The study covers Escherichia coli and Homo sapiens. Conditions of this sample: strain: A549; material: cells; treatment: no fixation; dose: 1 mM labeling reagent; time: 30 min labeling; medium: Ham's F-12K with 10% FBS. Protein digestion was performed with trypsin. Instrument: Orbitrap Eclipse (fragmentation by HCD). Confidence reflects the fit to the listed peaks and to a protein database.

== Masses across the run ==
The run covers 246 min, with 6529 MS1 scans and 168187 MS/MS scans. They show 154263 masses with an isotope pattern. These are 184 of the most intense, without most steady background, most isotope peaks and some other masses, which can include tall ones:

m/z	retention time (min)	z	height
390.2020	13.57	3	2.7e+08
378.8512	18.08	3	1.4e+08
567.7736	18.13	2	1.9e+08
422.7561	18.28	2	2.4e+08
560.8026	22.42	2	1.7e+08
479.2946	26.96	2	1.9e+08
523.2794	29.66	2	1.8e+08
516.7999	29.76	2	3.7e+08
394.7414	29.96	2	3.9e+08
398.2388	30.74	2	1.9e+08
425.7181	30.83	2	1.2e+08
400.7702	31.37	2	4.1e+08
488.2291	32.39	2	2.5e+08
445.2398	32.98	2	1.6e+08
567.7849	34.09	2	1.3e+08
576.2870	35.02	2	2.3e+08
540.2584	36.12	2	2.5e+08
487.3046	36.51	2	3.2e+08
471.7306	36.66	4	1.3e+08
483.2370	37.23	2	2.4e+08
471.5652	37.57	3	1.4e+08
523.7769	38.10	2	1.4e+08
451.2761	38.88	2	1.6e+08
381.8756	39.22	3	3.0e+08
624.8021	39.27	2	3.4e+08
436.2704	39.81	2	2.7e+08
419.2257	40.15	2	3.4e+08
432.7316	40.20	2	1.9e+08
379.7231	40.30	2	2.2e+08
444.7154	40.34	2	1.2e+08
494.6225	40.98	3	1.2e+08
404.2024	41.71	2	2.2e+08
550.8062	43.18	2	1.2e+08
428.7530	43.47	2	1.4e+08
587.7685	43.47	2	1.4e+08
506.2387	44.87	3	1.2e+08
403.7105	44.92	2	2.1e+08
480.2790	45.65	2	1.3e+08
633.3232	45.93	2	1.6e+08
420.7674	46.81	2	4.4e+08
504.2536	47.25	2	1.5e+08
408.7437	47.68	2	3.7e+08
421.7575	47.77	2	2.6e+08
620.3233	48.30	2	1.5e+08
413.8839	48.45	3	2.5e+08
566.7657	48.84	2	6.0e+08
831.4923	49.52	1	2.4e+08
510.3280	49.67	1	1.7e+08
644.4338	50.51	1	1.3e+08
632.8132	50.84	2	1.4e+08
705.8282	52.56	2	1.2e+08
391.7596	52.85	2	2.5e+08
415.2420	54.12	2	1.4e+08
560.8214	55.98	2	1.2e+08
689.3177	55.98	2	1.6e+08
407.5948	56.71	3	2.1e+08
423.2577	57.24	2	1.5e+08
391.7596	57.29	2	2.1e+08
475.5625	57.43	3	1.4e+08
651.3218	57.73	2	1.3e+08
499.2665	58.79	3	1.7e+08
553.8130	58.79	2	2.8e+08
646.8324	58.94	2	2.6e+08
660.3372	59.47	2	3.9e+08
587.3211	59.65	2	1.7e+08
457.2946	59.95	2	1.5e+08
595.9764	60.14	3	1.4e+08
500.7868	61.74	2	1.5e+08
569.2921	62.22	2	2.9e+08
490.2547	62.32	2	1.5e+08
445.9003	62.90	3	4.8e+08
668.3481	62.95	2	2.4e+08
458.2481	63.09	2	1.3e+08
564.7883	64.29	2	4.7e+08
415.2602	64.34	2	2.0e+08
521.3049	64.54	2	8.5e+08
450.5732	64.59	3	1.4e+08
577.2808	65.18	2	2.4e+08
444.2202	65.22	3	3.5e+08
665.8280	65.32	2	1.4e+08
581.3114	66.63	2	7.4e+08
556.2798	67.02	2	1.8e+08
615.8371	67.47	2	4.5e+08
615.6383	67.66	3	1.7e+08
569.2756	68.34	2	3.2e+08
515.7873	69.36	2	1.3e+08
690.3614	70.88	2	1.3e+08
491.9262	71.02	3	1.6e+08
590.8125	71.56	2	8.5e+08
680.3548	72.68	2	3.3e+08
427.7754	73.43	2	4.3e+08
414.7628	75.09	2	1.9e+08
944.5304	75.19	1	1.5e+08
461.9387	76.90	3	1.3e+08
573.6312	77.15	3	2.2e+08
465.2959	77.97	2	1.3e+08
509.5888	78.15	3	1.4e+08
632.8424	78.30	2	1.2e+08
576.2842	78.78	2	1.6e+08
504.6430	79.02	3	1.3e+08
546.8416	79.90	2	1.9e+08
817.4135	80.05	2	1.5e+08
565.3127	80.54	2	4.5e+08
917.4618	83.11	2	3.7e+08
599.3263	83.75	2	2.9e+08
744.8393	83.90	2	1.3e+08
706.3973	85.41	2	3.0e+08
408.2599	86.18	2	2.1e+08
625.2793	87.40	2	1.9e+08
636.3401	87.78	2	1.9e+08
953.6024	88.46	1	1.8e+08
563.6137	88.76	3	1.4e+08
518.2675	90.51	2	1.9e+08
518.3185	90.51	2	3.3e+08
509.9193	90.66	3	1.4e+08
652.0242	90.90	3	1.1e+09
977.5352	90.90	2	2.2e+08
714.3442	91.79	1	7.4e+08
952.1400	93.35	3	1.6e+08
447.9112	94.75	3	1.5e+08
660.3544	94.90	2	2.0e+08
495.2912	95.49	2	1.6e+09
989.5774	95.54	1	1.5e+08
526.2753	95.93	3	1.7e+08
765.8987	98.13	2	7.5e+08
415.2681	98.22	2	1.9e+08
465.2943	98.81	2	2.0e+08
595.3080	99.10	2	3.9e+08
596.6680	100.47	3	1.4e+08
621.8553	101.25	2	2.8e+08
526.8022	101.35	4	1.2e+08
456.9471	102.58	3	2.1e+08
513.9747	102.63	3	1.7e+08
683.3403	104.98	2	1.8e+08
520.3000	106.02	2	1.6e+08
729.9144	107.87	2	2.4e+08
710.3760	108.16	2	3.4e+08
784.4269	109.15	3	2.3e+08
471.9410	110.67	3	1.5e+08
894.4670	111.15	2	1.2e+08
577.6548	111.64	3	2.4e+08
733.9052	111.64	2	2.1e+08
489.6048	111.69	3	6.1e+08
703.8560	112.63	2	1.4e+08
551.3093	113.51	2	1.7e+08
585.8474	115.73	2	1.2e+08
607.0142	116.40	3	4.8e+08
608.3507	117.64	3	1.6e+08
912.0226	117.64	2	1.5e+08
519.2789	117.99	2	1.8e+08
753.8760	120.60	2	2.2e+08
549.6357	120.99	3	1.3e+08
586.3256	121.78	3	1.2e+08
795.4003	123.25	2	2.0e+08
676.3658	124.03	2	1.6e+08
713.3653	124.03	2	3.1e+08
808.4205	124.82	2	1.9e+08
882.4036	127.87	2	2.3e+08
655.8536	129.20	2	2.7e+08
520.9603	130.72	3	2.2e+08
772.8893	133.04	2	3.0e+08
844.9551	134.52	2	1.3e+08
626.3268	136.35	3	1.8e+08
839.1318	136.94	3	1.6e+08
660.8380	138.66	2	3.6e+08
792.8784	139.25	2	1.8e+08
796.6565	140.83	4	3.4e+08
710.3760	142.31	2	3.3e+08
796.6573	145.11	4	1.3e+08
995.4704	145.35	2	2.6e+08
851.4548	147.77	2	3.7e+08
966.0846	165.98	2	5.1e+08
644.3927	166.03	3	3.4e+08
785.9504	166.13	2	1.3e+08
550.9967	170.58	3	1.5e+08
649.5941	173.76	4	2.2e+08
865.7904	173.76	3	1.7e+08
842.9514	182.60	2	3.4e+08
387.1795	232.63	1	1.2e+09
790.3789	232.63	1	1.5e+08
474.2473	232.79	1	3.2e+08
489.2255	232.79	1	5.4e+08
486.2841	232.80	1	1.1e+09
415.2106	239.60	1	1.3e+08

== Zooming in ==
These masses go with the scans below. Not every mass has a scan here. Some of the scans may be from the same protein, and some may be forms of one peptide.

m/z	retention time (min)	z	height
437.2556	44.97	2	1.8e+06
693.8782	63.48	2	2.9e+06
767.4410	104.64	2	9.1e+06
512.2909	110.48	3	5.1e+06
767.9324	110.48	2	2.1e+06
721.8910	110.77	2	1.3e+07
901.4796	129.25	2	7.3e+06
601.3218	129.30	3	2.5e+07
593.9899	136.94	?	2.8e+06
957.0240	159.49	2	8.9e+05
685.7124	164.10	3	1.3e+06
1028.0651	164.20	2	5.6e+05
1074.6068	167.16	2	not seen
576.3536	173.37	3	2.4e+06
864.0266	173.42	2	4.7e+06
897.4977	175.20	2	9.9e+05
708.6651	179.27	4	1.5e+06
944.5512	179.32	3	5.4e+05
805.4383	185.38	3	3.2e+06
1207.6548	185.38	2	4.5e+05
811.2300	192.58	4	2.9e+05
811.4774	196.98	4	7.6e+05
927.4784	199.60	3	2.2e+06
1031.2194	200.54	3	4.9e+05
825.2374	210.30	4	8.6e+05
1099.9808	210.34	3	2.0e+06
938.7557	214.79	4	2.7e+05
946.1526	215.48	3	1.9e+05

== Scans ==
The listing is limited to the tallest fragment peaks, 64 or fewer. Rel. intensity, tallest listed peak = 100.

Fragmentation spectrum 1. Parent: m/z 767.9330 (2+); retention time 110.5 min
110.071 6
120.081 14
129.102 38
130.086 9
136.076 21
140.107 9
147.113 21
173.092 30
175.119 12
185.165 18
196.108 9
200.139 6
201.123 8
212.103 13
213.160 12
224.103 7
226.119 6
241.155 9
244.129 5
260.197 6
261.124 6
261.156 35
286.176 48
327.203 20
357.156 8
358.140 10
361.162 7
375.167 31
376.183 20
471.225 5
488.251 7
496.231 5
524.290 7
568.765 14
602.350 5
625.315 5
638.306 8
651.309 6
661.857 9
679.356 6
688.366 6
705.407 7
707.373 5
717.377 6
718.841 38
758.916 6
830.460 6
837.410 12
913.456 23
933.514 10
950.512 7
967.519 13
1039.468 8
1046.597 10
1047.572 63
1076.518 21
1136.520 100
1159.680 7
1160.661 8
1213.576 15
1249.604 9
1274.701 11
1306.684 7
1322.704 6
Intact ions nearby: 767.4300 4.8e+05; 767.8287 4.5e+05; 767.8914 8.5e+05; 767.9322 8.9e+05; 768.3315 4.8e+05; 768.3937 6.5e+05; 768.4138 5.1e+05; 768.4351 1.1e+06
Peak labels: {"y1": 147.11, "y2": 261.16, "y3": 376.18, "y5": 602.35, "y6": 717.38, "y7": 830.46, "y8": 967.52, "y11": 1322.70, "y11 2+": 661.86, "b2": 213.16, "b3": 327.20, "b6": 705.41, "b8": 933.51, "b9": 1046.60, "b10": 1159.68, "b11": 1274.70, "y1-H2O": 129.10, "y1-NH3": 130.09, "y2-NH3": 244.13, "a2": 185.17, "H immonium": 110.07}
Putative IDs: {"LVNLQHLDLLN[Deamidated]NK": "99%"}
Protein: Leucine-rich repeat-containing protein 59 (LRRC59, Q96AG4)

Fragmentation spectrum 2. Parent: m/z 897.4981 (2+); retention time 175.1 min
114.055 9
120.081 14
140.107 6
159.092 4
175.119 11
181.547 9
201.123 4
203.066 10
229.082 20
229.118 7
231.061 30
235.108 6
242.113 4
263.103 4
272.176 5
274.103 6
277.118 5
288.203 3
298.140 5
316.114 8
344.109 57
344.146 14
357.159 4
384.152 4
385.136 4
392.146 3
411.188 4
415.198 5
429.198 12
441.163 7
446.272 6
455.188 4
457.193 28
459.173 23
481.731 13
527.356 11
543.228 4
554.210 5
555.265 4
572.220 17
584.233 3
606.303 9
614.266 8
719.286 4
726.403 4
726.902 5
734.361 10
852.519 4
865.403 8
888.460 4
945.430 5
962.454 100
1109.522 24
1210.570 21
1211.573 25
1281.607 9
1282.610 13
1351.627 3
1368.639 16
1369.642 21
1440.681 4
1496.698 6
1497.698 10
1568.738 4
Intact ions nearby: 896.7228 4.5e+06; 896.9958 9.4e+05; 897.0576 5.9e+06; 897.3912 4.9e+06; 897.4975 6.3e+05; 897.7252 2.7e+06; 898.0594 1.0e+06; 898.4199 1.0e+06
Peak labels: {"y5": 527.36, "y8": 852.52, "b3": 415.20, "y2-NH3": 201.12, "a2": 272.18, "W immonium": 159.09}
Putative IDs: {"WLDLK[Propionyl]DNPLDPVLAK with an M+1 precursor": "30%", "another sequence or form": "70%"}
Protein: Leucine-rich repeat-containing protein 59 (LRRC59, Q96AG4), if the peptide is right

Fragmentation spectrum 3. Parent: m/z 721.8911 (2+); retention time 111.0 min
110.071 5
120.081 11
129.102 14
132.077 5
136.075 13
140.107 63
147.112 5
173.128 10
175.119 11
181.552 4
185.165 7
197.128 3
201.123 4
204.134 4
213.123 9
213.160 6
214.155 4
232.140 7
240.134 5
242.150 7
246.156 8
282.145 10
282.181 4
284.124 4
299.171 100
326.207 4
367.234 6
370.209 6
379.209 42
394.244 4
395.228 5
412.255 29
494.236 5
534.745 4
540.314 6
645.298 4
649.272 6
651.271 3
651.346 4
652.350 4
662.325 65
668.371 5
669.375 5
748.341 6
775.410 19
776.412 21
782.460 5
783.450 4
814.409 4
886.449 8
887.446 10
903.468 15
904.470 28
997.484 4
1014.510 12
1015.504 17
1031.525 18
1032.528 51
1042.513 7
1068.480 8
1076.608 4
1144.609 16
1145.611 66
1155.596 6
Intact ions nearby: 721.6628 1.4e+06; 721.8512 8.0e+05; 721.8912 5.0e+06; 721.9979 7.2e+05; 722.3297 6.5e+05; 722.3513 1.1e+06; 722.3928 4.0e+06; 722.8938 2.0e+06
Peak labels: {"y1": 175.12, "y2": 232.14, "y3": 379.21, "y4": 494.24, "y6": 662.33, "y7": 775.41, "y8": 903.47, "y9": 1031.53, "y10": 1144.61, "b2": 299.17, "b3": 412.26, "b4": 540.31, "b5": 668.37, "y6-NH3": 645.30, "y8-NH3": 886.45, "b2-NH3": 282.15, "b3-H2O": 394.24, "b3-NH3": 395.23, "b5-NH3": 651.35, "internal LQ-CO": 214.16, "internal LQ": 242.15, "internal LPA": 282.18, "internal PAD": 284.12, "internal LQQ": 370.21, "F immonium": 120.08}
Putative IDs: {"NK[Propionyl]LQQLPADFGR": "90%"}
Protein: Leucine-rich repeat-containing protein 59 (LRRC59, Q96AG4)

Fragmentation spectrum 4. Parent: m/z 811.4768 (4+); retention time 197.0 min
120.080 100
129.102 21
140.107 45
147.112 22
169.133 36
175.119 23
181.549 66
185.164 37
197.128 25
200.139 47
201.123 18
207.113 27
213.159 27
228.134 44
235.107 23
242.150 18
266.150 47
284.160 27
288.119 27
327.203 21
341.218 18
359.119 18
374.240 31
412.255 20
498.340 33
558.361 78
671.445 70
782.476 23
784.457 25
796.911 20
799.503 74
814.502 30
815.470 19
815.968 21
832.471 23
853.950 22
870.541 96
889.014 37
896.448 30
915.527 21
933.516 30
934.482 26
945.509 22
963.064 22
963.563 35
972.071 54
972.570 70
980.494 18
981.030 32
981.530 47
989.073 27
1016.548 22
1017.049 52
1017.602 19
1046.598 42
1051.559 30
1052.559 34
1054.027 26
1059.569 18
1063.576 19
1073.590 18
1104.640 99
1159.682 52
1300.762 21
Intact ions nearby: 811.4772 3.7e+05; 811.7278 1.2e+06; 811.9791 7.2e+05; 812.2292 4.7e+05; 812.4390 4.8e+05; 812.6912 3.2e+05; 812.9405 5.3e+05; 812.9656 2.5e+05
Against scan 1, this peptide measures about 1708.03 Da heavier. Recurring here: that scan's b2, b3, b8, b9, b10 and y1.
Peak labels: {"y1": 147.11, "y3": 374.24, "y4": 558.36, "y5": 671.45, "y6": 799.50, "y7": 870.54, "y8": 1017.60, "y9": 1104.64, "y11": 1300.76, "b2": 213.16, "b3": 327.20, "b8": 933.52, "b9": 1046.60, "b10": 1159.68, "b14 2+": 815.47, "b16 2+": 915.53, "b17 2+": 972.07, "y1-H2O": 129.10, "y6-NH3": 782.48, "b17-H2O 2+": 963.06, "b17-NH3 2+": 963.56, "a2": 185.16, "internal PV-CO": 169.13, "internal PV": 197.13, "internal NL-CO": 200.14, "internal VT": 201.12, "internal SF-CO": 207.11, "internal NL": 228.13, "internal SF": 235.11, "internal LQ": 242.15, "internal PVS-H2O": 266.15, "internal PVS": 284.16, "internal LLN": 341.22, "internal LK[Propionyl]N": 412.26, "F immonium": 120.08, "b14 2+ iso1": 815.97, "b17 2+ iso1": 972.57}
Putative IDs: {"LVNLQHLDLLNN[Deamidated]KLVTLPVSFAQLK[Propionyl]NLK": "55%", "LVNLQHLDLLN[Deamidated]NKLVTLPVSFAQLK[Propionyl]NLK": "30%"}
Protein: Leucine-rich repeat-containing protein 59 (LRRC59, Q96AG4)

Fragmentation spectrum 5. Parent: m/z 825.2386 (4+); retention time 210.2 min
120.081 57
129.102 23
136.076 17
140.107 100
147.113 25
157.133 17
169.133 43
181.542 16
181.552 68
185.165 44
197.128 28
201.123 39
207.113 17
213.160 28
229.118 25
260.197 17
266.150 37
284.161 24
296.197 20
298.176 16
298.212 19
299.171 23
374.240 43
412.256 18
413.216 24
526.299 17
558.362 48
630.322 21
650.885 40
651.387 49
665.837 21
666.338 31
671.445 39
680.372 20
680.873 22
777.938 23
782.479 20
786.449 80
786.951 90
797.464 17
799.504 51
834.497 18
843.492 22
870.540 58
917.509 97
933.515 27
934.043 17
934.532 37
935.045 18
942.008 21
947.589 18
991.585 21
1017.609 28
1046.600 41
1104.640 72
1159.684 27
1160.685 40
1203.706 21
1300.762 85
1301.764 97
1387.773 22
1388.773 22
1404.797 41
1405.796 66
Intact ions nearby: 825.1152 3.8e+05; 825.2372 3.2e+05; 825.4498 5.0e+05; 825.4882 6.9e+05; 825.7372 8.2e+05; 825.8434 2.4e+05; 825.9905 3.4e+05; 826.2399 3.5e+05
Against scan 1, the neutral mass is about 1763.07 Da heavier. Recurring here: that scan's b2, b8, b9, b10 and y1.
Peak labels: {"y1": 147.11, "y2": 260.20, "y3": 374.24, "y4": 558.36, "y5": 671.45, "y6": 799.50, "y7": 870.54, "y8": 1017.61, "y9": 1104.64, "y10": 1203.71, "y11": 1300.76, "y11 2+": 650.89, "b2": 213.16, "b8": 933.52, "b9": 1046.60, "b10": 1159.68, "b12": 1387.77, "b13 2+": 786.45, "y1-H2O": 129.10, "y6-NH3": 782.48, "b13-NH3 2+": 777.94, "b16-H2O 2+": 934.04, "b16-NH3 2+": 934.53, "a2": 185.17, "internal PV-CO": 169.13, "internal PV": 197.13, "internal VT": 201.12, "internal LD": 229.12, "internal PVS-H2O": 266.15, "internal PVS": 284.16, "internal K[Propionyl]L": 298.21, "internal NK[Propionyl]": 299.17, "internal NK[Propionyl]L": 412.26, "internal NNK[Propionyl]": 413.22, "internal LNNK[Propionyl]": 526.30, "internal PVSFAQ": 630.32, "F immonium": 120.08, "y11 2+ iso1": 651.39, "b13 2+ iso1": 786.95, "y11 iso1": 1301.76, "b12 iso1": 1388.77}
Putative IDs: {"LVNLQHLDLLNNK[Propionyl]LVTLPVSFAQLK[Propionyl]NLK": "90%"}
Protein: Leucine-rich repeat-containing protein 59 (LRRC59, Q96AG4)

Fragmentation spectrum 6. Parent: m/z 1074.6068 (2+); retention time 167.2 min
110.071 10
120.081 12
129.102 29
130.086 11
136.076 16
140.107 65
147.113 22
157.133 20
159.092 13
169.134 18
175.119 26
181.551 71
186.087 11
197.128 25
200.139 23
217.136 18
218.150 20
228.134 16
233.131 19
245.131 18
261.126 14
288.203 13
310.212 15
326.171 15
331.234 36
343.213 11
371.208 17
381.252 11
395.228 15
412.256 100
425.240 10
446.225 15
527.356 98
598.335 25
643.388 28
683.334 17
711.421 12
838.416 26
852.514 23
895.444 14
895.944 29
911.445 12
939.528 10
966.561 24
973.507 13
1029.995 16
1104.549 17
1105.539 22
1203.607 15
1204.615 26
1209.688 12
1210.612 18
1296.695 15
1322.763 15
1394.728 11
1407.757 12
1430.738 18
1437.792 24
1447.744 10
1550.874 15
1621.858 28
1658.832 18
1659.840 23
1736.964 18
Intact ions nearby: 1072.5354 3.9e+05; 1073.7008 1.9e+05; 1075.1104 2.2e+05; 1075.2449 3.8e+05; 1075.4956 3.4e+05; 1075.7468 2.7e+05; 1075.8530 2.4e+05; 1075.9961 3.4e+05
Peak labels: {"y1": 147.11, "y2": 218.15, "y3": 331.23, "y5": 527.36, "y8": 852.51, "y9": 966.56, "y11": 1209.69, "y12": 1322.76, "y13": 1437.79, "y14": 1550.87, "y15": 1736.96, "b2": 228.13, "b3": 412.26, "b4": 598.34, "b5": 711.42, "b7": 939.53, "b10": 1296.70, "b13": 1621.86, "y1-H2O": 129.10, "y1-NH3": 130.09, "b3-NH3": 395.23, "a2": 200.14, "internal PV-CO": 169.13, "internal PV": 197.13, "internal PVL": 310.21, "internal PLD": 326.17, "internal K[Propionyl]W-CO": 343.21, "internal K[Propionyl]W": 371.21, "internal PVLA": 381.25, "internal LDPV": 425.24, "W immonium": 159.09}
Putative IDs: {"NLK[Propionyl]WLDLKDNPLDPVLAK": "90%"}
Protein: Leucine-rich repeat-containing protein 59 (LRRC59, Q96AG4)

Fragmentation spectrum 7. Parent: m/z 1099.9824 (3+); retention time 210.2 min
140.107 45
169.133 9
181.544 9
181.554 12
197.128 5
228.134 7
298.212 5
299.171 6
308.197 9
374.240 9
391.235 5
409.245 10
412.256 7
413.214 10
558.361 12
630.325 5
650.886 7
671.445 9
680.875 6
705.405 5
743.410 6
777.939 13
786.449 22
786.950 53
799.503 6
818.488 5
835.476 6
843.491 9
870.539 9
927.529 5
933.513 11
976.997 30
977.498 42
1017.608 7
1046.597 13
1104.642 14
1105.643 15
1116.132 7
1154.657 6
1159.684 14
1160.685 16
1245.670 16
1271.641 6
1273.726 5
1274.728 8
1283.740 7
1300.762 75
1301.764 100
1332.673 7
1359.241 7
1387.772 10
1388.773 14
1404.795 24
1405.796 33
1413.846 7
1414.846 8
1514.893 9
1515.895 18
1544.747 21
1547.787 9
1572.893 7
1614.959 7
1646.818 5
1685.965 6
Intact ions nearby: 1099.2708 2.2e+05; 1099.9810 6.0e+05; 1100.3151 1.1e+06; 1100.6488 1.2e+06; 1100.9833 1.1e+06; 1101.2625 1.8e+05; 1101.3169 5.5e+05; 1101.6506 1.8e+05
The same neutral mass as scan 5, at another charge and at about the same time. The peaks in common include scan 5's y4, y5, y6, y7, y8, y9, y11 and y11 2+.
Peak labels: {"y3": 374.24, "y4": 558.36, "y5": 671.45, "y6": 799.50, "y7": 870.54, "y8": 1017.61, "y9": 1104.64, "y11": 1300.76, "y11 2+": 650.89, "y12": 1413.85, "y13": 1514.89, "b6": 705.41, "b7": 818.49, "b8": 933.51, "b9": 1046.60, "b10": 1159.68, "b11": 1273.73, "b12": 1387.77, "b13 2+": 786.45, "y11-NH3": 1283.74, "b13-NH3 2+": 777.94, "internal NK[Propionyl]L": 412.26, "internal NNK[Propionyl]": 413.21, "internal PVSFAQ": 630.33, "y9 iso1": 1105.64, "b10 iso1": 1160.69, "b11 iso1": 1274.73, "y11 iso1": 1301.76, "b12 iso1": 1388.77, "y12 iso1": 1414.85}
Putative IDs: {"LVNLQHLDLLNNK[Propionyl]LVTLPVSFAQLK[Propionyl]NLK": "85%", "another sequence or form": "15%"}
Protein: Leucine-rich repeat-containing protein 59 (LRRC59, Q96AG4)

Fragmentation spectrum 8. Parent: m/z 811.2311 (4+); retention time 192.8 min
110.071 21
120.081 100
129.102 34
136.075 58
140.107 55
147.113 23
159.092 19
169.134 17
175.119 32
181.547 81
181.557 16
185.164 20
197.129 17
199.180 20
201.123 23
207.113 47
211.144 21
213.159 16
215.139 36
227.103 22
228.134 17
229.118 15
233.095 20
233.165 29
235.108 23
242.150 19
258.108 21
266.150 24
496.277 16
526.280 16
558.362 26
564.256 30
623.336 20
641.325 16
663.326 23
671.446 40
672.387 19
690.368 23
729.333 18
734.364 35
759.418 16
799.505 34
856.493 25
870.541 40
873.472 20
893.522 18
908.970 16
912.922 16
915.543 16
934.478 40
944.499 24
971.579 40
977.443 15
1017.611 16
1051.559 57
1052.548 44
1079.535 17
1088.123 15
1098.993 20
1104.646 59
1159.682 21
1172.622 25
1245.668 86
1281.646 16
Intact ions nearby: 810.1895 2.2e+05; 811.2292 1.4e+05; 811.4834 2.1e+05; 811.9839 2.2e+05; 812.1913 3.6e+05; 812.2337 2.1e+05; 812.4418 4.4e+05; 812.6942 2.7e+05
Peak labels: {"y1": 147.11, "y4": 558.36, "y5": 671.45, "y6": 799.51, "y7": 870.54, "y8": 1017.61, "y9": 1104.65, "b2": 213.16, "b10": 1159.68, "b17 2+": 971.58, "y1-H2O": 129.10, "a2": 185.16, "H immonium": 110.07, "F immonium": 120.08}
Putative IDs: {"LVNLQHLDLLNNKLVTLPVSFAQLK[Propionyl]NLK": "40%", "another sequence or form": "60%"}
Protein: Leucine-rich repeat-containing protein 59 (LRRC59, Q96AG4), if the peptide is right

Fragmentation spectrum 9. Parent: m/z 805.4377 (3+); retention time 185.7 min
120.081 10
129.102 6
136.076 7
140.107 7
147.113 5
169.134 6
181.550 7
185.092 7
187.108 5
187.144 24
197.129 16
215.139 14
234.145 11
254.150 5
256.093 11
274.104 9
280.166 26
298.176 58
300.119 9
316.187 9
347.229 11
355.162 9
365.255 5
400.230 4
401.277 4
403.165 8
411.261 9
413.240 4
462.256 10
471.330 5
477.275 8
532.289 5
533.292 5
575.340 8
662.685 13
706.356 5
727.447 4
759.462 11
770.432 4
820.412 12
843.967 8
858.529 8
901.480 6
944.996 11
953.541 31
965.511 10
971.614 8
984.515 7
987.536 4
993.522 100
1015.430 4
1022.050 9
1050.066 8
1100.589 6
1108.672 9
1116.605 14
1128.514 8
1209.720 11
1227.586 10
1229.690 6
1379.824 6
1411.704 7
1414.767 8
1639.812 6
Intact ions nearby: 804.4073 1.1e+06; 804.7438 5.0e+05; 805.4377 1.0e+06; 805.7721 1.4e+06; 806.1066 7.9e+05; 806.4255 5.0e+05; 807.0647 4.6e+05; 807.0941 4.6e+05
Peak labels: {"y1": 147.11, "y2": 234.15, "y3": 347.23, "y4": 462.26, "y5": 575.34, "y6": 759.46, "y7": 858.53, "y8": 971.61, "y9": 1108.67, "y10": 1209.72, "y12": 1379.82, "y13 2+": 770.43, "y14 2+": 843.97, "y15 2+": 901.48, "y16 2+": 945.00, "y17 2+": 993.52, "y18 2+": 1050.07, "y19 2+": 1100.59, "b2": 215.14, "b3": 316.19, "y1-H2O": 129.10, "y17-H2O 2+": 984.52, "b2-H2O": 197.13, "b3-H2O": 298.18, "b4-H2O": 411.26, "a2": 187.14, "internal PS": 185.09, "internal PSD": 300.12, "internal K[Propionyl]LD": 413.24, "F immonium": 120.08}
Putative IDs: {"LTTLPSDFC[Carbamidomethyl]GLTHLVK[Propionyl]LDLSK": "90%"}
Protein: Leucine-rich repeat-containing protein 59 (LRRC59, Q96AG4)

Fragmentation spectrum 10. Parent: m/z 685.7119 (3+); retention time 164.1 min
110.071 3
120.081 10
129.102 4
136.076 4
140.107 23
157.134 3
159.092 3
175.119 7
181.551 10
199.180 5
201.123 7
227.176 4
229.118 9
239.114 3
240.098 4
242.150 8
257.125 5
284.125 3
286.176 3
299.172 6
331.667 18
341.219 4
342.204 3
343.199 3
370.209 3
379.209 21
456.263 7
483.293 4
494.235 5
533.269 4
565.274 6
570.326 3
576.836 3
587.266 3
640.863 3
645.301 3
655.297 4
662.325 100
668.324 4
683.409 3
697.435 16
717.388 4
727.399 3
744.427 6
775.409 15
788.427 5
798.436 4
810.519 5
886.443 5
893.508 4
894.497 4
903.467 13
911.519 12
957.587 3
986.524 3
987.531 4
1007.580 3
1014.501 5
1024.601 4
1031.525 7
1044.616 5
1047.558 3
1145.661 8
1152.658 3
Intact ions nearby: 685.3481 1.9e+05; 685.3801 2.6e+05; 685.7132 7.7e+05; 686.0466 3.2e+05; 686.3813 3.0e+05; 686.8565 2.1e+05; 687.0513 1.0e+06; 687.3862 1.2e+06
Relative to scan 3, the neutral mass is about 612.35 Da heavier. Recurring here: that scan's y1, y3, y4, y6, y7, y8 and y9. Moved by the same mass: scan 3's b2 to 911.52 (b7 here), b3 to 1024.60 (b8 here), b4 to 1152.66 (b9 here).
Peak labels: {"y1": 175.12, "y3": 379.21, "y4": 494.24, "y5": 565.27, "y6": 662.33, "y6 2+": 331.67, "y7": 775.41, "y8": 903.47, "y9": 1031.53, "b2": 229.12, "b3": 342.20, "b6": 727.40, "b7": 911.52, "b7 2+": 456.26, "b8": 1024.60, "b9": 1152.66, "b9 2+": 576.84, "b10 2+": 640.86, "y6-NH3": 645.30, "y8-NH3": 886.44, "y9-NH3": 1014.50, "b7-H2O": 893.51, "b7-NH3": 894.50, "b8-NH3": 1007.58, "a2": 201.12, "internal LQ": 242.15, "internal QQ": 257.13, "internal PAD": 284.13, "internal K[Propionyl]N": 299.17, "internal LQQ": 370.21, "internal K[Propionyl]NK[Propionyl]": 483.29, "internal SK[Propionyl]NK[Propionyl]": 570.33, "F immonium": 120.08}
Putative IDs: {"LDLSK[Propionyl]NK[Propionyl]LQQLPADFGR": "85%", "another sequence or form": "15%"}
Protein: Leucine-rich repeat-containing protein 59 (LRRC59, Q96AG4)

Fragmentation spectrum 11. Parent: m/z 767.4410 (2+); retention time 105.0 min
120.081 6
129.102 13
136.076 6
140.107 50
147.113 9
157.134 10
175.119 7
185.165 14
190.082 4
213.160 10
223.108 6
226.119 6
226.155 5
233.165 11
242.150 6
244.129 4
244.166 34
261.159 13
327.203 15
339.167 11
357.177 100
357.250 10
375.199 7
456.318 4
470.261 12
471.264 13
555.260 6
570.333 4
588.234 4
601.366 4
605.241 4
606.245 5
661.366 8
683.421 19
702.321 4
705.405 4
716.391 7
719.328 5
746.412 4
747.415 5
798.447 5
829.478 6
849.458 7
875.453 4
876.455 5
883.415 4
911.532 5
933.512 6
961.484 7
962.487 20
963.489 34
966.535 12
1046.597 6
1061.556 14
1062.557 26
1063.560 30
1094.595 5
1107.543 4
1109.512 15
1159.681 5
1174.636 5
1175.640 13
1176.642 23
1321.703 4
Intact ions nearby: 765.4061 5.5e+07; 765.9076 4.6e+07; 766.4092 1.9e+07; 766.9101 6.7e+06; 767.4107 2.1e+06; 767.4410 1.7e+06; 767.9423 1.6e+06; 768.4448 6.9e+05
Relative to scan 1, this peptide measures about 0.98 Da lighter. Shared peaks include that scan's b2, b3, b6, b8, b9, b10, y1 and y2. Shifted by that mass: scan 1's y3 to 375.20, y5 to 601.37, y6 to 716.39, y7 to 829.48, y8 to 966.54.
Peak labels: {"y1": 147.11, "y2": 261.16, "y3": 375.20, "y5": 601.37, "y6": 716.39, "y7": 829.48, "y8": 966.54, "y9": 1094.60, "y11 2+": 661.37, "b2": 213.16, "b3": 327.20, "b6": 705.41, "b8": 933.51, "b9": 1046.60, "b10": 1159.68, "y1-H2O": 129.10, "y2-NH3": 244.13, "a2": 185.17}
Putative IDs: {"LVNLQHLDLLNNK": "99%"}
Protein: Leucine-rich repeat-containing protein 59 (LRRC59, Q96AG4)

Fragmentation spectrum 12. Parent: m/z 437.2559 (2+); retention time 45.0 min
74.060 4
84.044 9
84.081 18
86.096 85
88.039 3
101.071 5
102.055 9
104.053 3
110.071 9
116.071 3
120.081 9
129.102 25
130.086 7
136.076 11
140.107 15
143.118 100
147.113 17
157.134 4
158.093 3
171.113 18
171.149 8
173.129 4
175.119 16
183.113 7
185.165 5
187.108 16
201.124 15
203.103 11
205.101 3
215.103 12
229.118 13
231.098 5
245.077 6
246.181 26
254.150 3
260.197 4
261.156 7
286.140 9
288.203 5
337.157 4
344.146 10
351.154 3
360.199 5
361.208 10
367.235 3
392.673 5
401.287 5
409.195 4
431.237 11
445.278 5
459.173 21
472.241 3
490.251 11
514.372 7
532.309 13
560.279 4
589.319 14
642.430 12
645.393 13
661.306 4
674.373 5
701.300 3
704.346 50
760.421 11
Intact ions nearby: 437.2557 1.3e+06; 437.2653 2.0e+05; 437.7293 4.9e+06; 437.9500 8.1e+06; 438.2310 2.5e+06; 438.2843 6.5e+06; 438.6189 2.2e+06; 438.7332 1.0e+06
Peak labels: {"y1": 147.11, "y2": 261.16, "y3": 445.28, "y4": 532.31, "y5": 645.39, "y6": 760.42, "b2": 229.12, "y1-H2O": 129.10, "y1-NH3": 130.09, "a2": 201.12, "K-NH3 immonium": 84.08, "L/I immonium": 86.10, "D immonium": 88.04}
Putative IDs: {"LDLSK[Propionyl]NK": "65%", "VEISNAIK": "10%", "another sequence or form": "25%"}
Different peptides fit this precursor.
Protein: Leucine-rich repeat-containing protein 59 (LRRC59, Q96AG4) (or a close relative), if the peptide is right

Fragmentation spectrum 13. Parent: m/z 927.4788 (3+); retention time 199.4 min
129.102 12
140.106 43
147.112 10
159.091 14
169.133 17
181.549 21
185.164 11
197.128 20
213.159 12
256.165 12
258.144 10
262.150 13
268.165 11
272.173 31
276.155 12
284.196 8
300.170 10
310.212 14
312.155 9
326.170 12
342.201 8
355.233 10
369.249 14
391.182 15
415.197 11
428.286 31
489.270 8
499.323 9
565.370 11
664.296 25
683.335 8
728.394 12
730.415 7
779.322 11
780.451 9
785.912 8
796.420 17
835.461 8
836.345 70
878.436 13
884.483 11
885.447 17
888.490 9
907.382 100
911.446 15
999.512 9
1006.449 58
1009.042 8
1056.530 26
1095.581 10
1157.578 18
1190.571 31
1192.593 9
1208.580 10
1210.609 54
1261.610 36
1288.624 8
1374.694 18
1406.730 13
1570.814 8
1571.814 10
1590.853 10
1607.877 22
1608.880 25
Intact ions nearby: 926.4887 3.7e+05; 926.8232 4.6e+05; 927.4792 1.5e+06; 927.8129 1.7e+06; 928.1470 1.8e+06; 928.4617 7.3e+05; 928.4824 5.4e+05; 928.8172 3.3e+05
Peak labels: {"y1": 147.11, "y2": 276.16, "y3": 391.18, "y5": 664.30, "y6": 779.32, "y7": 836.35, "y8": 907.38, "y9": 1006.45, "y10": 1190.57, "y11": 1261.61, "y12": 1374.69, "y14": 1570.81, "y14 2+": 785.91, "b2": 300.17, "b3": 415.20, "b7": 885.45, "b9": 1095.58, "b10": 1210.61, "b12": 1406.73, "b14": 1590.85, "y1-H2O": 129.10, "y2-H2O": 258.14, "b10-H2O": 1192.59, "a2": 272.17, "internal PV-CO": 169.13, "internal VL-CO": 185.16, "internal PV": 197.13, "internal VL": 213.16, "internal AK[Propionyl]": 256.17, "internal K[Propionyl]V": 284.20, "internal PVL": 310.21, "internal DPV": 312.16, "internal PLD": 326.17, "internal LDL": 342.20, "internal AK[Propionyl]V": 355.23, "internal LAK[Propionyl]": 369.25, "internal PVLAK[Propionyl]": 565.37, "W immonium": 159.09, "y14 iso1": 1571.81}
Putative IDs: {"WLDLKDNPLDPVLAK[Propionyl]VAGDC[Carbamidomethyl]LDEK": "90%"}
Protein: Leucine-rich repeat-containing protein 59 (LRRC59, Q96AG4)

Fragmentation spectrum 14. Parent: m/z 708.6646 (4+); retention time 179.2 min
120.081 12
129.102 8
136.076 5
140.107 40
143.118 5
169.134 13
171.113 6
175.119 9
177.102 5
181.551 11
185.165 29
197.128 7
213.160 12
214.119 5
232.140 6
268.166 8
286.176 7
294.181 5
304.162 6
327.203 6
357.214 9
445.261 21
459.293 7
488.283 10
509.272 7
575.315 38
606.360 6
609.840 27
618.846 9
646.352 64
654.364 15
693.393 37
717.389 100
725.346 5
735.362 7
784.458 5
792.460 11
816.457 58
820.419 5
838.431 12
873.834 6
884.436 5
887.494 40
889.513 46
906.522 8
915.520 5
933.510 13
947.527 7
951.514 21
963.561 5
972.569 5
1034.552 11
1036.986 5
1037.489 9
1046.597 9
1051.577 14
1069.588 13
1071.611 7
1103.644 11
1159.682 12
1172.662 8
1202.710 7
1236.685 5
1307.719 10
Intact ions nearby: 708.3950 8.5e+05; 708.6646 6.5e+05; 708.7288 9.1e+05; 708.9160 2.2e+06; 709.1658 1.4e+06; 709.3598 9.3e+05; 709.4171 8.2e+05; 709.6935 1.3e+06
Compared with scan 1, the neutral mass is about 1296.78 Da heavier. Shared peaks include that scan's b2, b3, b8, b9 and b10.
Peak labels: {"y4": 459.29, "y5": 606.36, "y6": 693.39, "y7": 792.46, "y8": 889.51, "y8 2+": 445.26, "y10": 1103.64, "y11": 1202.71, "y23 3+": 873.83, "b2": 213.16, "b3": 327.20, "b8": 933.51, "b9": 1046.60, "b10": 1159.68, "b16 2+": 915.52, "y1-H2O": 129.10, "b16-H2O 2+": 906.52, "b17-NH3 2+": 963.56, "a2": 185.17, "internal N[Deamidated]KL": 357.21, "F immonium": 120.08}
Putative IDs: {"LVNLQHLDLLNN[Deamidated]KLVTLPVSFAQLK": "55%", "LVNLQHLDLLN[Deamidated]NKLVTLPVSFAQLK": "40%"}
Too few site-determining ions to place the modification firmly.
Protein: Leucine-rich repeat-containing protein 59 (LRRC59, Q96AG4)

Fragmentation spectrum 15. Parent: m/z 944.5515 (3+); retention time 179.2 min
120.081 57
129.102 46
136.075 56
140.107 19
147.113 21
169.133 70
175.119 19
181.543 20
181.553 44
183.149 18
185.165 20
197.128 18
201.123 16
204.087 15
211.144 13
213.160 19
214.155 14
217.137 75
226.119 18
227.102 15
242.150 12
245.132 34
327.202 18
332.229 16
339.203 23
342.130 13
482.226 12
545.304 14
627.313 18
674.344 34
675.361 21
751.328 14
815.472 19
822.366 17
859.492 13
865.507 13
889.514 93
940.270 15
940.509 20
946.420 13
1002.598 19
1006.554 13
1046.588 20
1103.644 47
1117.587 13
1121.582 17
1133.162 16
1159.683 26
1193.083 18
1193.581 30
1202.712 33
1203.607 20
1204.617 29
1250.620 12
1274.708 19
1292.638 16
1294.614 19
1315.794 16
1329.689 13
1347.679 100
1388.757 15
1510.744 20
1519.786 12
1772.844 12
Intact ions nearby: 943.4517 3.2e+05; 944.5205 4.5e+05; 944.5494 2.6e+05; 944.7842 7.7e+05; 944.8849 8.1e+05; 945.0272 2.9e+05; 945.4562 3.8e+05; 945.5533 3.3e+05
Compared with scan 1, the neutral mass is about 1296.78 Da heavier. The peaks in common include scan 1's b2, b3, b9, b10, b11 and y1.
Peak labels: {"y1": 147.11, "y8": 889.51, "y9": 1002.60, "y10": 1103.64, "y11": 1202.71, "y12": 1315.79, "b2": 213.16, "b3": 327.20, "b9": 1046.59, "b10": 1159.68, "b11": 1274.71, "b12": 1388.76, "b14 2+": 815.47, "y1-H2O": 129.10, "a2": 185.17, "F immonium": 120.08}
Putative IDs: {"LVNLQHLDLLN[Deamidated]NKLVTLPVSFAQLK": "85%", "LVNLQHLDLLNN[Deamidated]KLVTLPVSFAQLK": "15%"}
Too few site-determining ions to place the modification firmly.
Protein: Leucine-rich repeat-containing protein 59 (LRRC59, Q96AG4)

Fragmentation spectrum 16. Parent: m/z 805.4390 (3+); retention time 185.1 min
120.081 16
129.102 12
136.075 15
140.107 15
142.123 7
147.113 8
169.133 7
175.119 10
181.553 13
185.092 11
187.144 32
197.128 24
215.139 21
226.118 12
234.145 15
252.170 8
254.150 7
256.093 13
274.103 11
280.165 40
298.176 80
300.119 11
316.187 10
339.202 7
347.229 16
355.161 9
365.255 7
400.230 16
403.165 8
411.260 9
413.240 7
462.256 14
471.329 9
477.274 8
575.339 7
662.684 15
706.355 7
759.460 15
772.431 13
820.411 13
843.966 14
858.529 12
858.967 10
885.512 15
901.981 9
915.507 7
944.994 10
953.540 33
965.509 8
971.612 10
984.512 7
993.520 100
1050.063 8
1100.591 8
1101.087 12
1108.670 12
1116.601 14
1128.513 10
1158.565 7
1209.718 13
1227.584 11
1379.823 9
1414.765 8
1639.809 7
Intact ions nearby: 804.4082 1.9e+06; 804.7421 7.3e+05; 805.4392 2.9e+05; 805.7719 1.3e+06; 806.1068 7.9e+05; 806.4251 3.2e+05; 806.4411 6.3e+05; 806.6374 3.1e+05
The same precursor as scan 9. The peaks in common include that scan's y9, y10, y12, y14 2+, y16 2+, y17 2+, y18 2+ and y19 2+.
Peak labels: {"y1": 147.11, "y2": 234.15, "y3": 347.23, "y4": 462.26, "y5": 575.34, "y6": 759.46, "y7": 858.53, "y8": 971.61, "y9": 1108.67, "y10": 1209.72, "y12": 1379.82, "y14 2+": 843.97, "y16 2+": 944.99, "y17 2+": 993.52, "y18 2+": 1050.06, "y19 2+": 1100.59, "b2": 215.14, "b3": 316.19, "y1-H2O": 129.10, "y17-H2O 2+": 984.51, "b2-H2O": 197.13, "b3-H2O": 298.18, "b4-H2O": 411.26, "a2": 187.14, "internal PS": 185.09, "internal PSD": 300.12, "internal K[Propionyl]LD": 413.24, "F immonium": 120.08, "y19 2+ iso1": 1101.09}
Putative IDs: {"LTTLPSDFC[Carbamidomethyl]GLTHLVK[Propionyl]LDLSK": "90%"}
Protein: Leucine-rich repeat-containing protein 59 (LRRC59, Q96AG4)

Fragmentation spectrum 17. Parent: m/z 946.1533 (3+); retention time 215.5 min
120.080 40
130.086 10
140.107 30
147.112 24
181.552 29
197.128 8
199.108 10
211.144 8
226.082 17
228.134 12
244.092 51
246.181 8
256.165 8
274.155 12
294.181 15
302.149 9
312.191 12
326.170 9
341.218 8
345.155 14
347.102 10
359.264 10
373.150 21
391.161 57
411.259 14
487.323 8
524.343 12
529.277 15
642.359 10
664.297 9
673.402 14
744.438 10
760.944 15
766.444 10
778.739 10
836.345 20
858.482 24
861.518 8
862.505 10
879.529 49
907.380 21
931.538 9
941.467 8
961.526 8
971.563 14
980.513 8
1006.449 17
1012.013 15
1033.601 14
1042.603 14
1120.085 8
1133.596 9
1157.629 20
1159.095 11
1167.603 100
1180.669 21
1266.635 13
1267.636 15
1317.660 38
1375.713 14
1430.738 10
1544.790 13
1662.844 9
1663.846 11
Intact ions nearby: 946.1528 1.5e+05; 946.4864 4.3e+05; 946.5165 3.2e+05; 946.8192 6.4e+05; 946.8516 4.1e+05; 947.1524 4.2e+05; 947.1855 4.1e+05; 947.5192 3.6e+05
Peak labels: {"y1": 147.11, "y5": 664.30, "y7": 836.35, "y8": 907.38, "y9": 1006.45, "b7": 941.47, "b10": 1266.64, "y1-NH3": 130.09, "b9-H2O": 1133.60, "b10 iso1": 1267.64}
Putative IDs: {"WLDLK[Propionyl]DNPLDPVLAK[Propionyl]VAGDC[Carbamidomethyl]LDEK": "35%", "another sequence or form": "65%"}
Protein: Leucine-rich repeat-containing protein 59 (LRRC59, Q96AG4), if the peptide is right

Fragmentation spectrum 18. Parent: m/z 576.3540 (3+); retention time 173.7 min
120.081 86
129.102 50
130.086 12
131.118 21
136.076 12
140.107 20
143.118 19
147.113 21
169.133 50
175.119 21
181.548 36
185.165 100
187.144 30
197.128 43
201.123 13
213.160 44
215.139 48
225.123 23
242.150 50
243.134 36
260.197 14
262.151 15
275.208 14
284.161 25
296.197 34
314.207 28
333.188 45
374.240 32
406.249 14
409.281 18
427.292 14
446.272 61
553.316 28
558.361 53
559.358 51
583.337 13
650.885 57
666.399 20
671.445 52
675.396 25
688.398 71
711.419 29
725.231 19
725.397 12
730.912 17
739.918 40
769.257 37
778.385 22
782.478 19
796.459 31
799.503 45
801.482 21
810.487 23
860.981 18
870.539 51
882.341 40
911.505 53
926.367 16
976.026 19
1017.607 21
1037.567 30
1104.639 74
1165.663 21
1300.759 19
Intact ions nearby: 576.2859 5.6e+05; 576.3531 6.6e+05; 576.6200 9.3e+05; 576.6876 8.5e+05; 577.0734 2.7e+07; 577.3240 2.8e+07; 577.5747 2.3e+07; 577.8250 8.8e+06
Against scan 5, the neutral mass is about 1570.89 Da lighter. Shared peaks include that scan's y4, y5, y6, y7, y8, y9, y11 and y11 2+.
Peak labels: {"y1": 147.11, "y2": 260.20, "y3": 374.24, "y4": 558.36, "y5": 671.45, "y6": 799.50, "y7": 870.54, "y8": 1017.61, "y9": 1104.64, "y11": 1300.76, "y11 2+": 650.89, "b2": 213.16, "b3": 314.21, "b4": 427.29, "y1-H2O": 129.10, "y1-NH3": 130.09, "y6-NH3": 782.48, "b3-H2O": 296.20, "b4-H2O": 409.28, "a2": 185.17, "internal PVS": 284.16, "F immonium": 120.08}
Putative IDs: {"LVTLPVSFAQLK[Propionyl]NLK": "90%"}
Protein: Leucine-rich repeat-containing protein 59 (LRRC59, Q96AG4)

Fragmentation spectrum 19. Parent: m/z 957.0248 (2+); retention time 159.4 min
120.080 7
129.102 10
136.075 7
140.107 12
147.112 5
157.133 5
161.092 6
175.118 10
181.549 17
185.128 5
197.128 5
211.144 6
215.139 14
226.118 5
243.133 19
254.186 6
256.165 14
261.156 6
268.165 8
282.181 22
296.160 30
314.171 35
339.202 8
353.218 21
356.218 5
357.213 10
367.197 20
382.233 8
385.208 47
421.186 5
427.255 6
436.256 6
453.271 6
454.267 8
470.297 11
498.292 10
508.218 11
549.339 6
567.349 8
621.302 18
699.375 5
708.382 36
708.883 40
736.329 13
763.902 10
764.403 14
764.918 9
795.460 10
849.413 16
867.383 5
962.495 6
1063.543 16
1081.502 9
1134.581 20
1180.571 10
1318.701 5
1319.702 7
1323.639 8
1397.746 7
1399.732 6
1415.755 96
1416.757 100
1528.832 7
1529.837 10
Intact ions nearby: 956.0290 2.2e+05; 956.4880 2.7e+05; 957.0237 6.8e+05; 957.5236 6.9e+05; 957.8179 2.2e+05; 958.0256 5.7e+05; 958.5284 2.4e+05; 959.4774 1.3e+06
Peak labels: {"y1": 147.11, "y2": 261.16, "y3": 421.19, "y4": 508.22, "y5": 621.30, "y6": 736.33, "y7": 849.41, "y8": 962.50, "y9": 1063.54, "y10": 1134.58, "y11": 1318.70, "y12": 1415.76, "y12 2+": 708.38, "y13": 1528.83, "y13 2+": 764.92, "b2": 243.13, "b3": 314.17, "b4": 385.21, "b5": 498.29, "y1-H2O": 129.10, "y12-H2O": 1397.75, "y12-H2O 2+": 699.38, "b3-H2O": 296.16, "b4-H2O": 367.20, "a2": 215.14, "a4": 357.21, "a5": 470.30, "internal LA-CO": 157.13, "internal LA": 185.13, "internal LP": 211.14, "internal PK[Propionyl]-CO": 254.19, "internal K[Propionyl]A": 256.17, "internal PK[Propionyl]": 282.18, "internal PK[Propionyl]A": 353.22, "internal PK[Propionyl]AT": 454.27, "internal PK[Propionyl]ATI": 567.35, "y12 2+ iso1": 708.88, "y11 iso1": 1319.70, "y12 iso1": 1416.76, "y13 iso1": 1529.84}
Putative IDs: {"ELAALPK[Propionyl]ATILDLSC[Carbamidomethyl]NK": "90%"}
Protein: Leucine-rich repeat-containing protein 59 (LRRC59, Q96AG4)

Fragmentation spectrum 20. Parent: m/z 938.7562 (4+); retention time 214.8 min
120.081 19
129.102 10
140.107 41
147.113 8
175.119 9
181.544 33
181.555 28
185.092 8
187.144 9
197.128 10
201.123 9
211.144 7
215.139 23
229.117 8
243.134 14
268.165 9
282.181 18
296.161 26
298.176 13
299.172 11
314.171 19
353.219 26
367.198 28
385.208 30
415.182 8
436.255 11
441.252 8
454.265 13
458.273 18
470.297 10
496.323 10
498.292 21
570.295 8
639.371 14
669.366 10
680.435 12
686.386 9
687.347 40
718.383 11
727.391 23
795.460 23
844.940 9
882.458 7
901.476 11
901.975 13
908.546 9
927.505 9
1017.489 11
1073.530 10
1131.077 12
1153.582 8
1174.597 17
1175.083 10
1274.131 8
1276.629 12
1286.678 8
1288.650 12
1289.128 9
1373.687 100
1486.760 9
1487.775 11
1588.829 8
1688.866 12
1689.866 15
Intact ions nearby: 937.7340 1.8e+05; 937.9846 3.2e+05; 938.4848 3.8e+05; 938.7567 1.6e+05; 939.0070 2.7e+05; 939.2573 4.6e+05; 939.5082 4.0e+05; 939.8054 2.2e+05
Peak labels: {"y1": 147.11, "y4": 496.32, "y8": 927.51, "y11": 1276.63, "y12": 1373.69, "y12 2+": 687.35, "y13": 1486.76, "y15": 1688.87, "y15 2+": 844.94, "y16 2+": 901.48, "b2": 243.13, "b3": 314.17, "b4": 385.21, "b5": 498.29, "y1-H2O": 129.10, "b3-H2O": 296.16, "b4-H2O": 367.20, "a2": 215.14, "a5": 470.30, "internal PS": 185.09, "internal LS": 201.12, "internal LP": 211.14, "internal LD": 229.12, "internal PK[Propionyl]": 282.18, "internal LPS": 298.18, "internal NK[Propionyl]": 299.17, "internal PK[Propionyl]A": 353.22, "internal PK[Propionyl]AT": 454.27, "internal PK[Propionyl]ATIL": 680.44, "F immonium": 120.08, "y16 2+ iso1": 901.98, "y13 iso1": 1487.78, "y15 iso1": 1689.87}
Putative IDs: {"ELAALPK[Propionyl]ATILDLSC[Carbamidomethyl]NK[Propionyl]LTTLPSDFC[Carbamidomethyl]GLTHLVK": "35%", "another sequence or form": "65%"}
Protein: Leucine-rich repeat-containing protein 59 (LRRC59, Q96AG4), if the peptide is right

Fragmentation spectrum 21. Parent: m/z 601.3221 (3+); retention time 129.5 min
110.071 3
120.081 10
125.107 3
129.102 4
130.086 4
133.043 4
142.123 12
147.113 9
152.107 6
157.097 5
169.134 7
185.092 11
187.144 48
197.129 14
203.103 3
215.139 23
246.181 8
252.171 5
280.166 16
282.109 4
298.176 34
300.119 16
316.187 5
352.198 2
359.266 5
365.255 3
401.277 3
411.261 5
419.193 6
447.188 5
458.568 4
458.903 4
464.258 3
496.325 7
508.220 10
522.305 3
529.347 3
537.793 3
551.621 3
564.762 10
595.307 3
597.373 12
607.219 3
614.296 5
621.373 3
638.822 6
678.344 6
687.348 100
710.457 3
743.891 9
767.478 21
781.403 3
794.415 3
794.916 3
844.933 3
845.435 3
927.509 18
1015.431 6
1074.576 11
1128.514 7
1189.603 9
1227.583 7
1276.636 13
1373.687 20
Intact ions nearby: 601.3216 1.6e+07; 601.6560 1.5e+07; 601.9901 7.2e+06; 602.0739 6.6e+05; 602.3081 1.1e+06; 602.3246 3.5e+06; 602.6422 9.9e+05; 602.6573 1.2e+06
Against scan 9, the neutral mass is about 612.35 Da lighter. Shared peaks include scan 9's b2, b3 and y1. Moved by the same mass: scan 9's y7 to 246.18 (y2 here), y8 to 359.27 (y3 here), y9 to 496.33 (y4 here), y10 to 597.37 (y5 here), y12 to 767.48 (y7 here).
Peak labels: {"y1": 147.11, "y2": 246.18, "y3": 359.27, "y4": 496.33, "y5": 597.37, "y6": 710.46, "y7": 767.48, "y8": 927.51, "y8 2+": 464.26, "y9": 1074.58, "y9 2+": 537.79, "y10": 1189.60, "y10 2+": 595.31, "y11": 1276.64, "y11 2+": 638.82, "y12": 1373.69, "y12 2+": 687.35, "y13 2+": 743.89, "y14 2+": 794.42, "y15 2+": 844.93, "b2": 215.14, "b3": 316.19, "y1-H2O": 129.10, "y1-NH3": 130.09, "y12-H2O 2+": 678.34, "b2-H2O": 197.13, "b3-H2O": 298.18, "b4-H2O": 411.26, "a2": 187.14, "internal PS-CO": 157.10, "internal PS": 185.09, "internal TT": 203.10, "internal PSD-H2O": 282.11, "internal PSD": 300.12, "internal LTH": 352.20, "internal PSDF": 447.19, "internal PSDFC[Carbamidomethyl]": 607.22, "H immonium": 110.07, "F immonium": 120.08, "C(cam) immonium": 133.04, "y14 2+ iso1": 794.92, "y15 2+ iso1": 845.44}
Putative IDs: {"LTTLPSDFC[Carbamidomethyl]GLTHLVK": "99%"}
Protein: Leucine-rich repeat-containing protein 59 (LRRC59, Q96AG4)

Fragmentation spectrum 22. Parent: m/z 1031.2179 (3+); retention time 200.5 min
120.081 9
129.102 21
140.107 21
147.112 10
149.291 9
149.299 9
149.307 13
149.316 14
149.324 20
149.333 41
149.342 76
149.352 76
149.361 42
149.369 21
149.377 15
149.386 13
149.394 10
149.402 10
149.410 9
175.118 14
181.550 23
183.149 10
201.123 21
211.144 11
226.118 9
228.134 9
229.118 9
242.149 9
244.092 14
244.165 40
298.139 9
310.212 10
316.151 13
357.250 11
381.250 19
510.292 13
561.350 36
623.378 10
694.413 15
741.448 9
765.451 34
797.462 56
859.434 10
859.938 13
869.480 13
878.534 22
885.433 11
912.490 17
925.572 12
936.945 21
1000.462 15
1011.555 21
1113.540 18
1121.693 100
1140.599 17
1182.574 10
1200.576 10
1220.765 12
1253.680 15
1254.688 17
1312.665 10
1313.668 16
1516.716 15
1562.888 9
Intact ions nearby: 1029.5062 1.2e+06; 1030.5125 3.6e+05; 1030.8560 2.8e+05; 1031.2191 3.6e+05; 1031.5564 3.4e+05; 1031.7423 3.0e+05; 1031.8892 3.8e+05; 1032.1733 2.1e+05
Peak labels: {"y1": 147.11, "y2": 244.17, "y3": 357.25, "y7": 741.45, "y8": 925.57, "y10": 1121.69, "y10 2+": 561.35, "y11": 1220.77, "b8": 885.43, "b9": 1000.46, "b10": 1113.54, "b11": 1200.58, "b12": 1313.67, "y1-H2O": 129.10, "b2-H2O": 226.12, "b11-H2O": 1182.57, "internal DLS-H2O": 298.14, "internal DLS": 316.15, "internal PVK[Propionyl]": 381.25, "internal PVK[Propionyl]E": 510.29, "internal PVK[Propionyl]EL": 623.38, "internal PVK[Propionyl]ELA": 694.41}
Putative IDs: {"DKLDGNELDLSLSDLNEVPVK[Propionyl]ELAALPK": "40%", "another sequence or form": "60%"}
Protein: Leucine-rich repeat-containing protein 59 (LRRC59, Q96AG4), if the peptide is right

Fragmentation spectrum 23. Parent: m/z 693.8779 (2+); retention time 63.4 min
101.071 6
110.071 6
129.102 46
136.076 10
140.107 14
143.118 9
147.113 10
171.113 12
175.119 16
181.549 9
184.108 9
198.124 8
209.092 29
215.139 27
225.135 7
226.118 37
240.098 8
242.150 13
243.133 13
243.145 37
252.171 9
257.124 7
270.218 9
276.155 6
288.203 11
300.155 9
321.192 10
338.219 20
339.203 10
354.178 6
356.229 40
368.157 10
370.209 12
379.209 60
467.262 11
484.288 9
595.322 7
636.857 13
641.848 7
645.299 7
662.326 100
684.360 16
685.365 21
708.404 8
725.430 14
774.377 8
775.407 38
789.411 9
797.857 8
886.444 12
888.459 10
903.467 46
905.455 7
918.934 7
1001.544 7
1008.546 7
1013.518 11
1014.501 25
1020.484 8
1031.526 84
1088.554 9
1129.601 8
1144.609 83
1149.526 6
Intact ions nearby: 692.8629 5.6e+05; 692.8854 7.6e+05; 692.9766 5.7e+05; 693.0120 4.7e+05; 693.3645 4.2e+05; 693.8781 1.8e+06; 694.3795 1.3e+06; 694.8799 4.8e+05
Against scan 3, the neutral mass is about 56.03 Da lighter. Shared peaks include that scan's y1, y3, y6, y7, y8, y9 and y10. Shifted by that mass: scan 3's b2 to 243.15, b3 to 356.23, b4 to 484.29.
Peak labels: {"y1": 175.12, "y3": 379.21, "y6": 662.33, "y7": 775.41, "y8": 903.47, "y9": 1031.53, "y10": 1144.61, "y11 2+": 636.86, "b2": 243.15, "b3": 356.23, "b4": 484.29, "b6": 725.43, "b9": 1008.55, "y6-NH3": 645.30, "y8-NH3": 886.44, "y9-H2O": 1013.52, "y9-NH3": 1014.50, "b2-H2O": 225.14, "b2-NH3": 226.12, "b3-H2O": 338.22, "b3-NH3": 339.20, "b4-NH3": 467.26, "b5-NH3": 595.32, "b6-NH3": 708.40, "p-NH3 2+": 685.37, "internal LQ": 242.15, "internal QQ": 257.12, "internal LQQ": 370.21, "Q immonium": 101.07}
Putative IDs: {"NKLQQLPADFGR": "99%"}
Protein: Leucine-rich repeat-containing protein 59 (LRRC59, Q96AG4)

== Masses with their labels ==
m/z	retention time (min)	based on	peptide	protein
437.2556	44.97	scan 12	LDLSK[Propionyl]NK (uncertain)	LRRC59 (or a close relative), if the peptide is right
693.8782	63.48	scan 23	NKLQQLPADFGR	LRRC59
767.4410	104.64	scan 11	LVNLQHLDLLNNK	LRRC59
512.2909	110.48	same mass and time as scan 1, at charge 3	LVNLQHLDLLN[Deamidated]NK	LRRC59
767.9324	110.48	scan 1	LVNLQHLDLLN[Deamidated]NK	LRRC59
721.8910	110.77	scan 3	NK[Propionyl]LQQLPADFGR	LRRC59
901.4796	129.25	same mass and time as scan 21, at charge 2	LTTLPSDFC[Carbamidomethyl]GLTHLVK	LRRC59
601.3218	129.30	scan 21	LTTLPSDFC[Carbamidomethyl]GLTHLVK	LRRC59
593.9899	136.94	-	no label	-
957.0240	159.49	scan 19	ELAALPK[Propionyl]ATILDLSC[Carbamidomethyl]NK	LRRC59
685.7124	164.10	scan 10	LDLSK[Propionyl]NK[Propionyl]LQQLPADFGR	LRRC59
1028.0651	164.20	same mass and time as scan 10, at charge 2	LDLSK[Propionyl]NK[Propionyl]LQQLPADFGR	LRRC59
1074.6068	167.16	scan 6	NLK[Propionyl]WLDLKDNPLDPVLAK	LRRC59
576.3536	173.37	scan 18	LVTLPVSFAQLK[Propionyl]NLK	LRRC59
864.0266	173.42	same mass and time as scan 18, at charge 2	LVTLPVSFAQLK[Propionyl]NLK	LRRC59
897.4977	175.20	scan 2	WLDLK[Propionyl]DNPLDPVLAK with an M+1 precursor (only a guess)	LRRC59, if the peptide is right
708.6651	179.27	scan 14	LVNLQHLDLLNN[Deamidated]KLVTLPVSFAQLK (site uncertain)	LRRC59
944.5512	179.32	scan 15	LVNLQHLDLLN[Deamidated]NKLVTLPVSFAQLK (site uncertain)	LRRC59
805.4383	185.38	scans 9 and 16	LTTLPSDFC[Carbamidomethyl]GLTHLVK[Propionyl]LDLSK	LRRC59
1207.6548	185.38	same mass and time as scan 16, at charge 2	LTTLPSDFC[Carbamidomethyl]GLTHLVK[Propionyl]LDLSK	LRRC59
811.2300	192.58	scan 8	LVNLQHLDLLNNKLVTLPVSFAQLK[Propionyl]NLK (only a guess)	LRRC59, if the peptide is right
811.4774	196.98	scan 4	LVNLQHLDLLNN[Deamidated]KLVTLPVSFAQLK[Propionyl]NLK (uncertain)	LRRC59
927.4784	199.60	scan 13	WLDLKDNPLDPVLAK[Propionyl]VAGDC[Carbamidomethyl]LDEK	LRRC59
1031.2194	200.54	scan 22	DKLDGNELDLSLSDLNEVPVK[Propionyl]ELAALPK (only a guess)	LRRC59, if the peptide is right
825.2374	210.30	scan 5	LVNLQHLDLLNNK[Propionyl]LVTLPVSFAQLK[Propionyl]NLK	LRRC59
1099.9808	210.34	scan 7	LVNLQHLDLLNNK[Propionyl]LVTLPVSFAQLK[Propionyl]NLK	LRRC59
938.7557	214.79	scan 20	ELAALPK[Propionyl]ATILDLSC[Carbamidomethyl]NK[Propionyl]LTTLPSDFC[Carbamidomethyl]GLTHLVK (only a guess)	LRRC59, if the peptide is right
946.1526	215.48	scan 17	WLDLK[Propionyl]DNPLDPVLAK[Propionyl]VAGDC[Carbamidomethyl]LDEK (only a guess)	LRRC59, if the peptide is right

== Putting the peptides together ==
- Scans 1, 3, 4, 5, 6, 7, 9, 10, 11, 13, 14, 15, 16, 18, 19, 21 and 23: 11 peptides of Leucine-rich repeat-containing protein 59 (LRRC59, Q96AG4). These scans cover residues 34-135 of its 307 residues. Scans 2, 8, 12, 17, 20 and 22 may belong here too.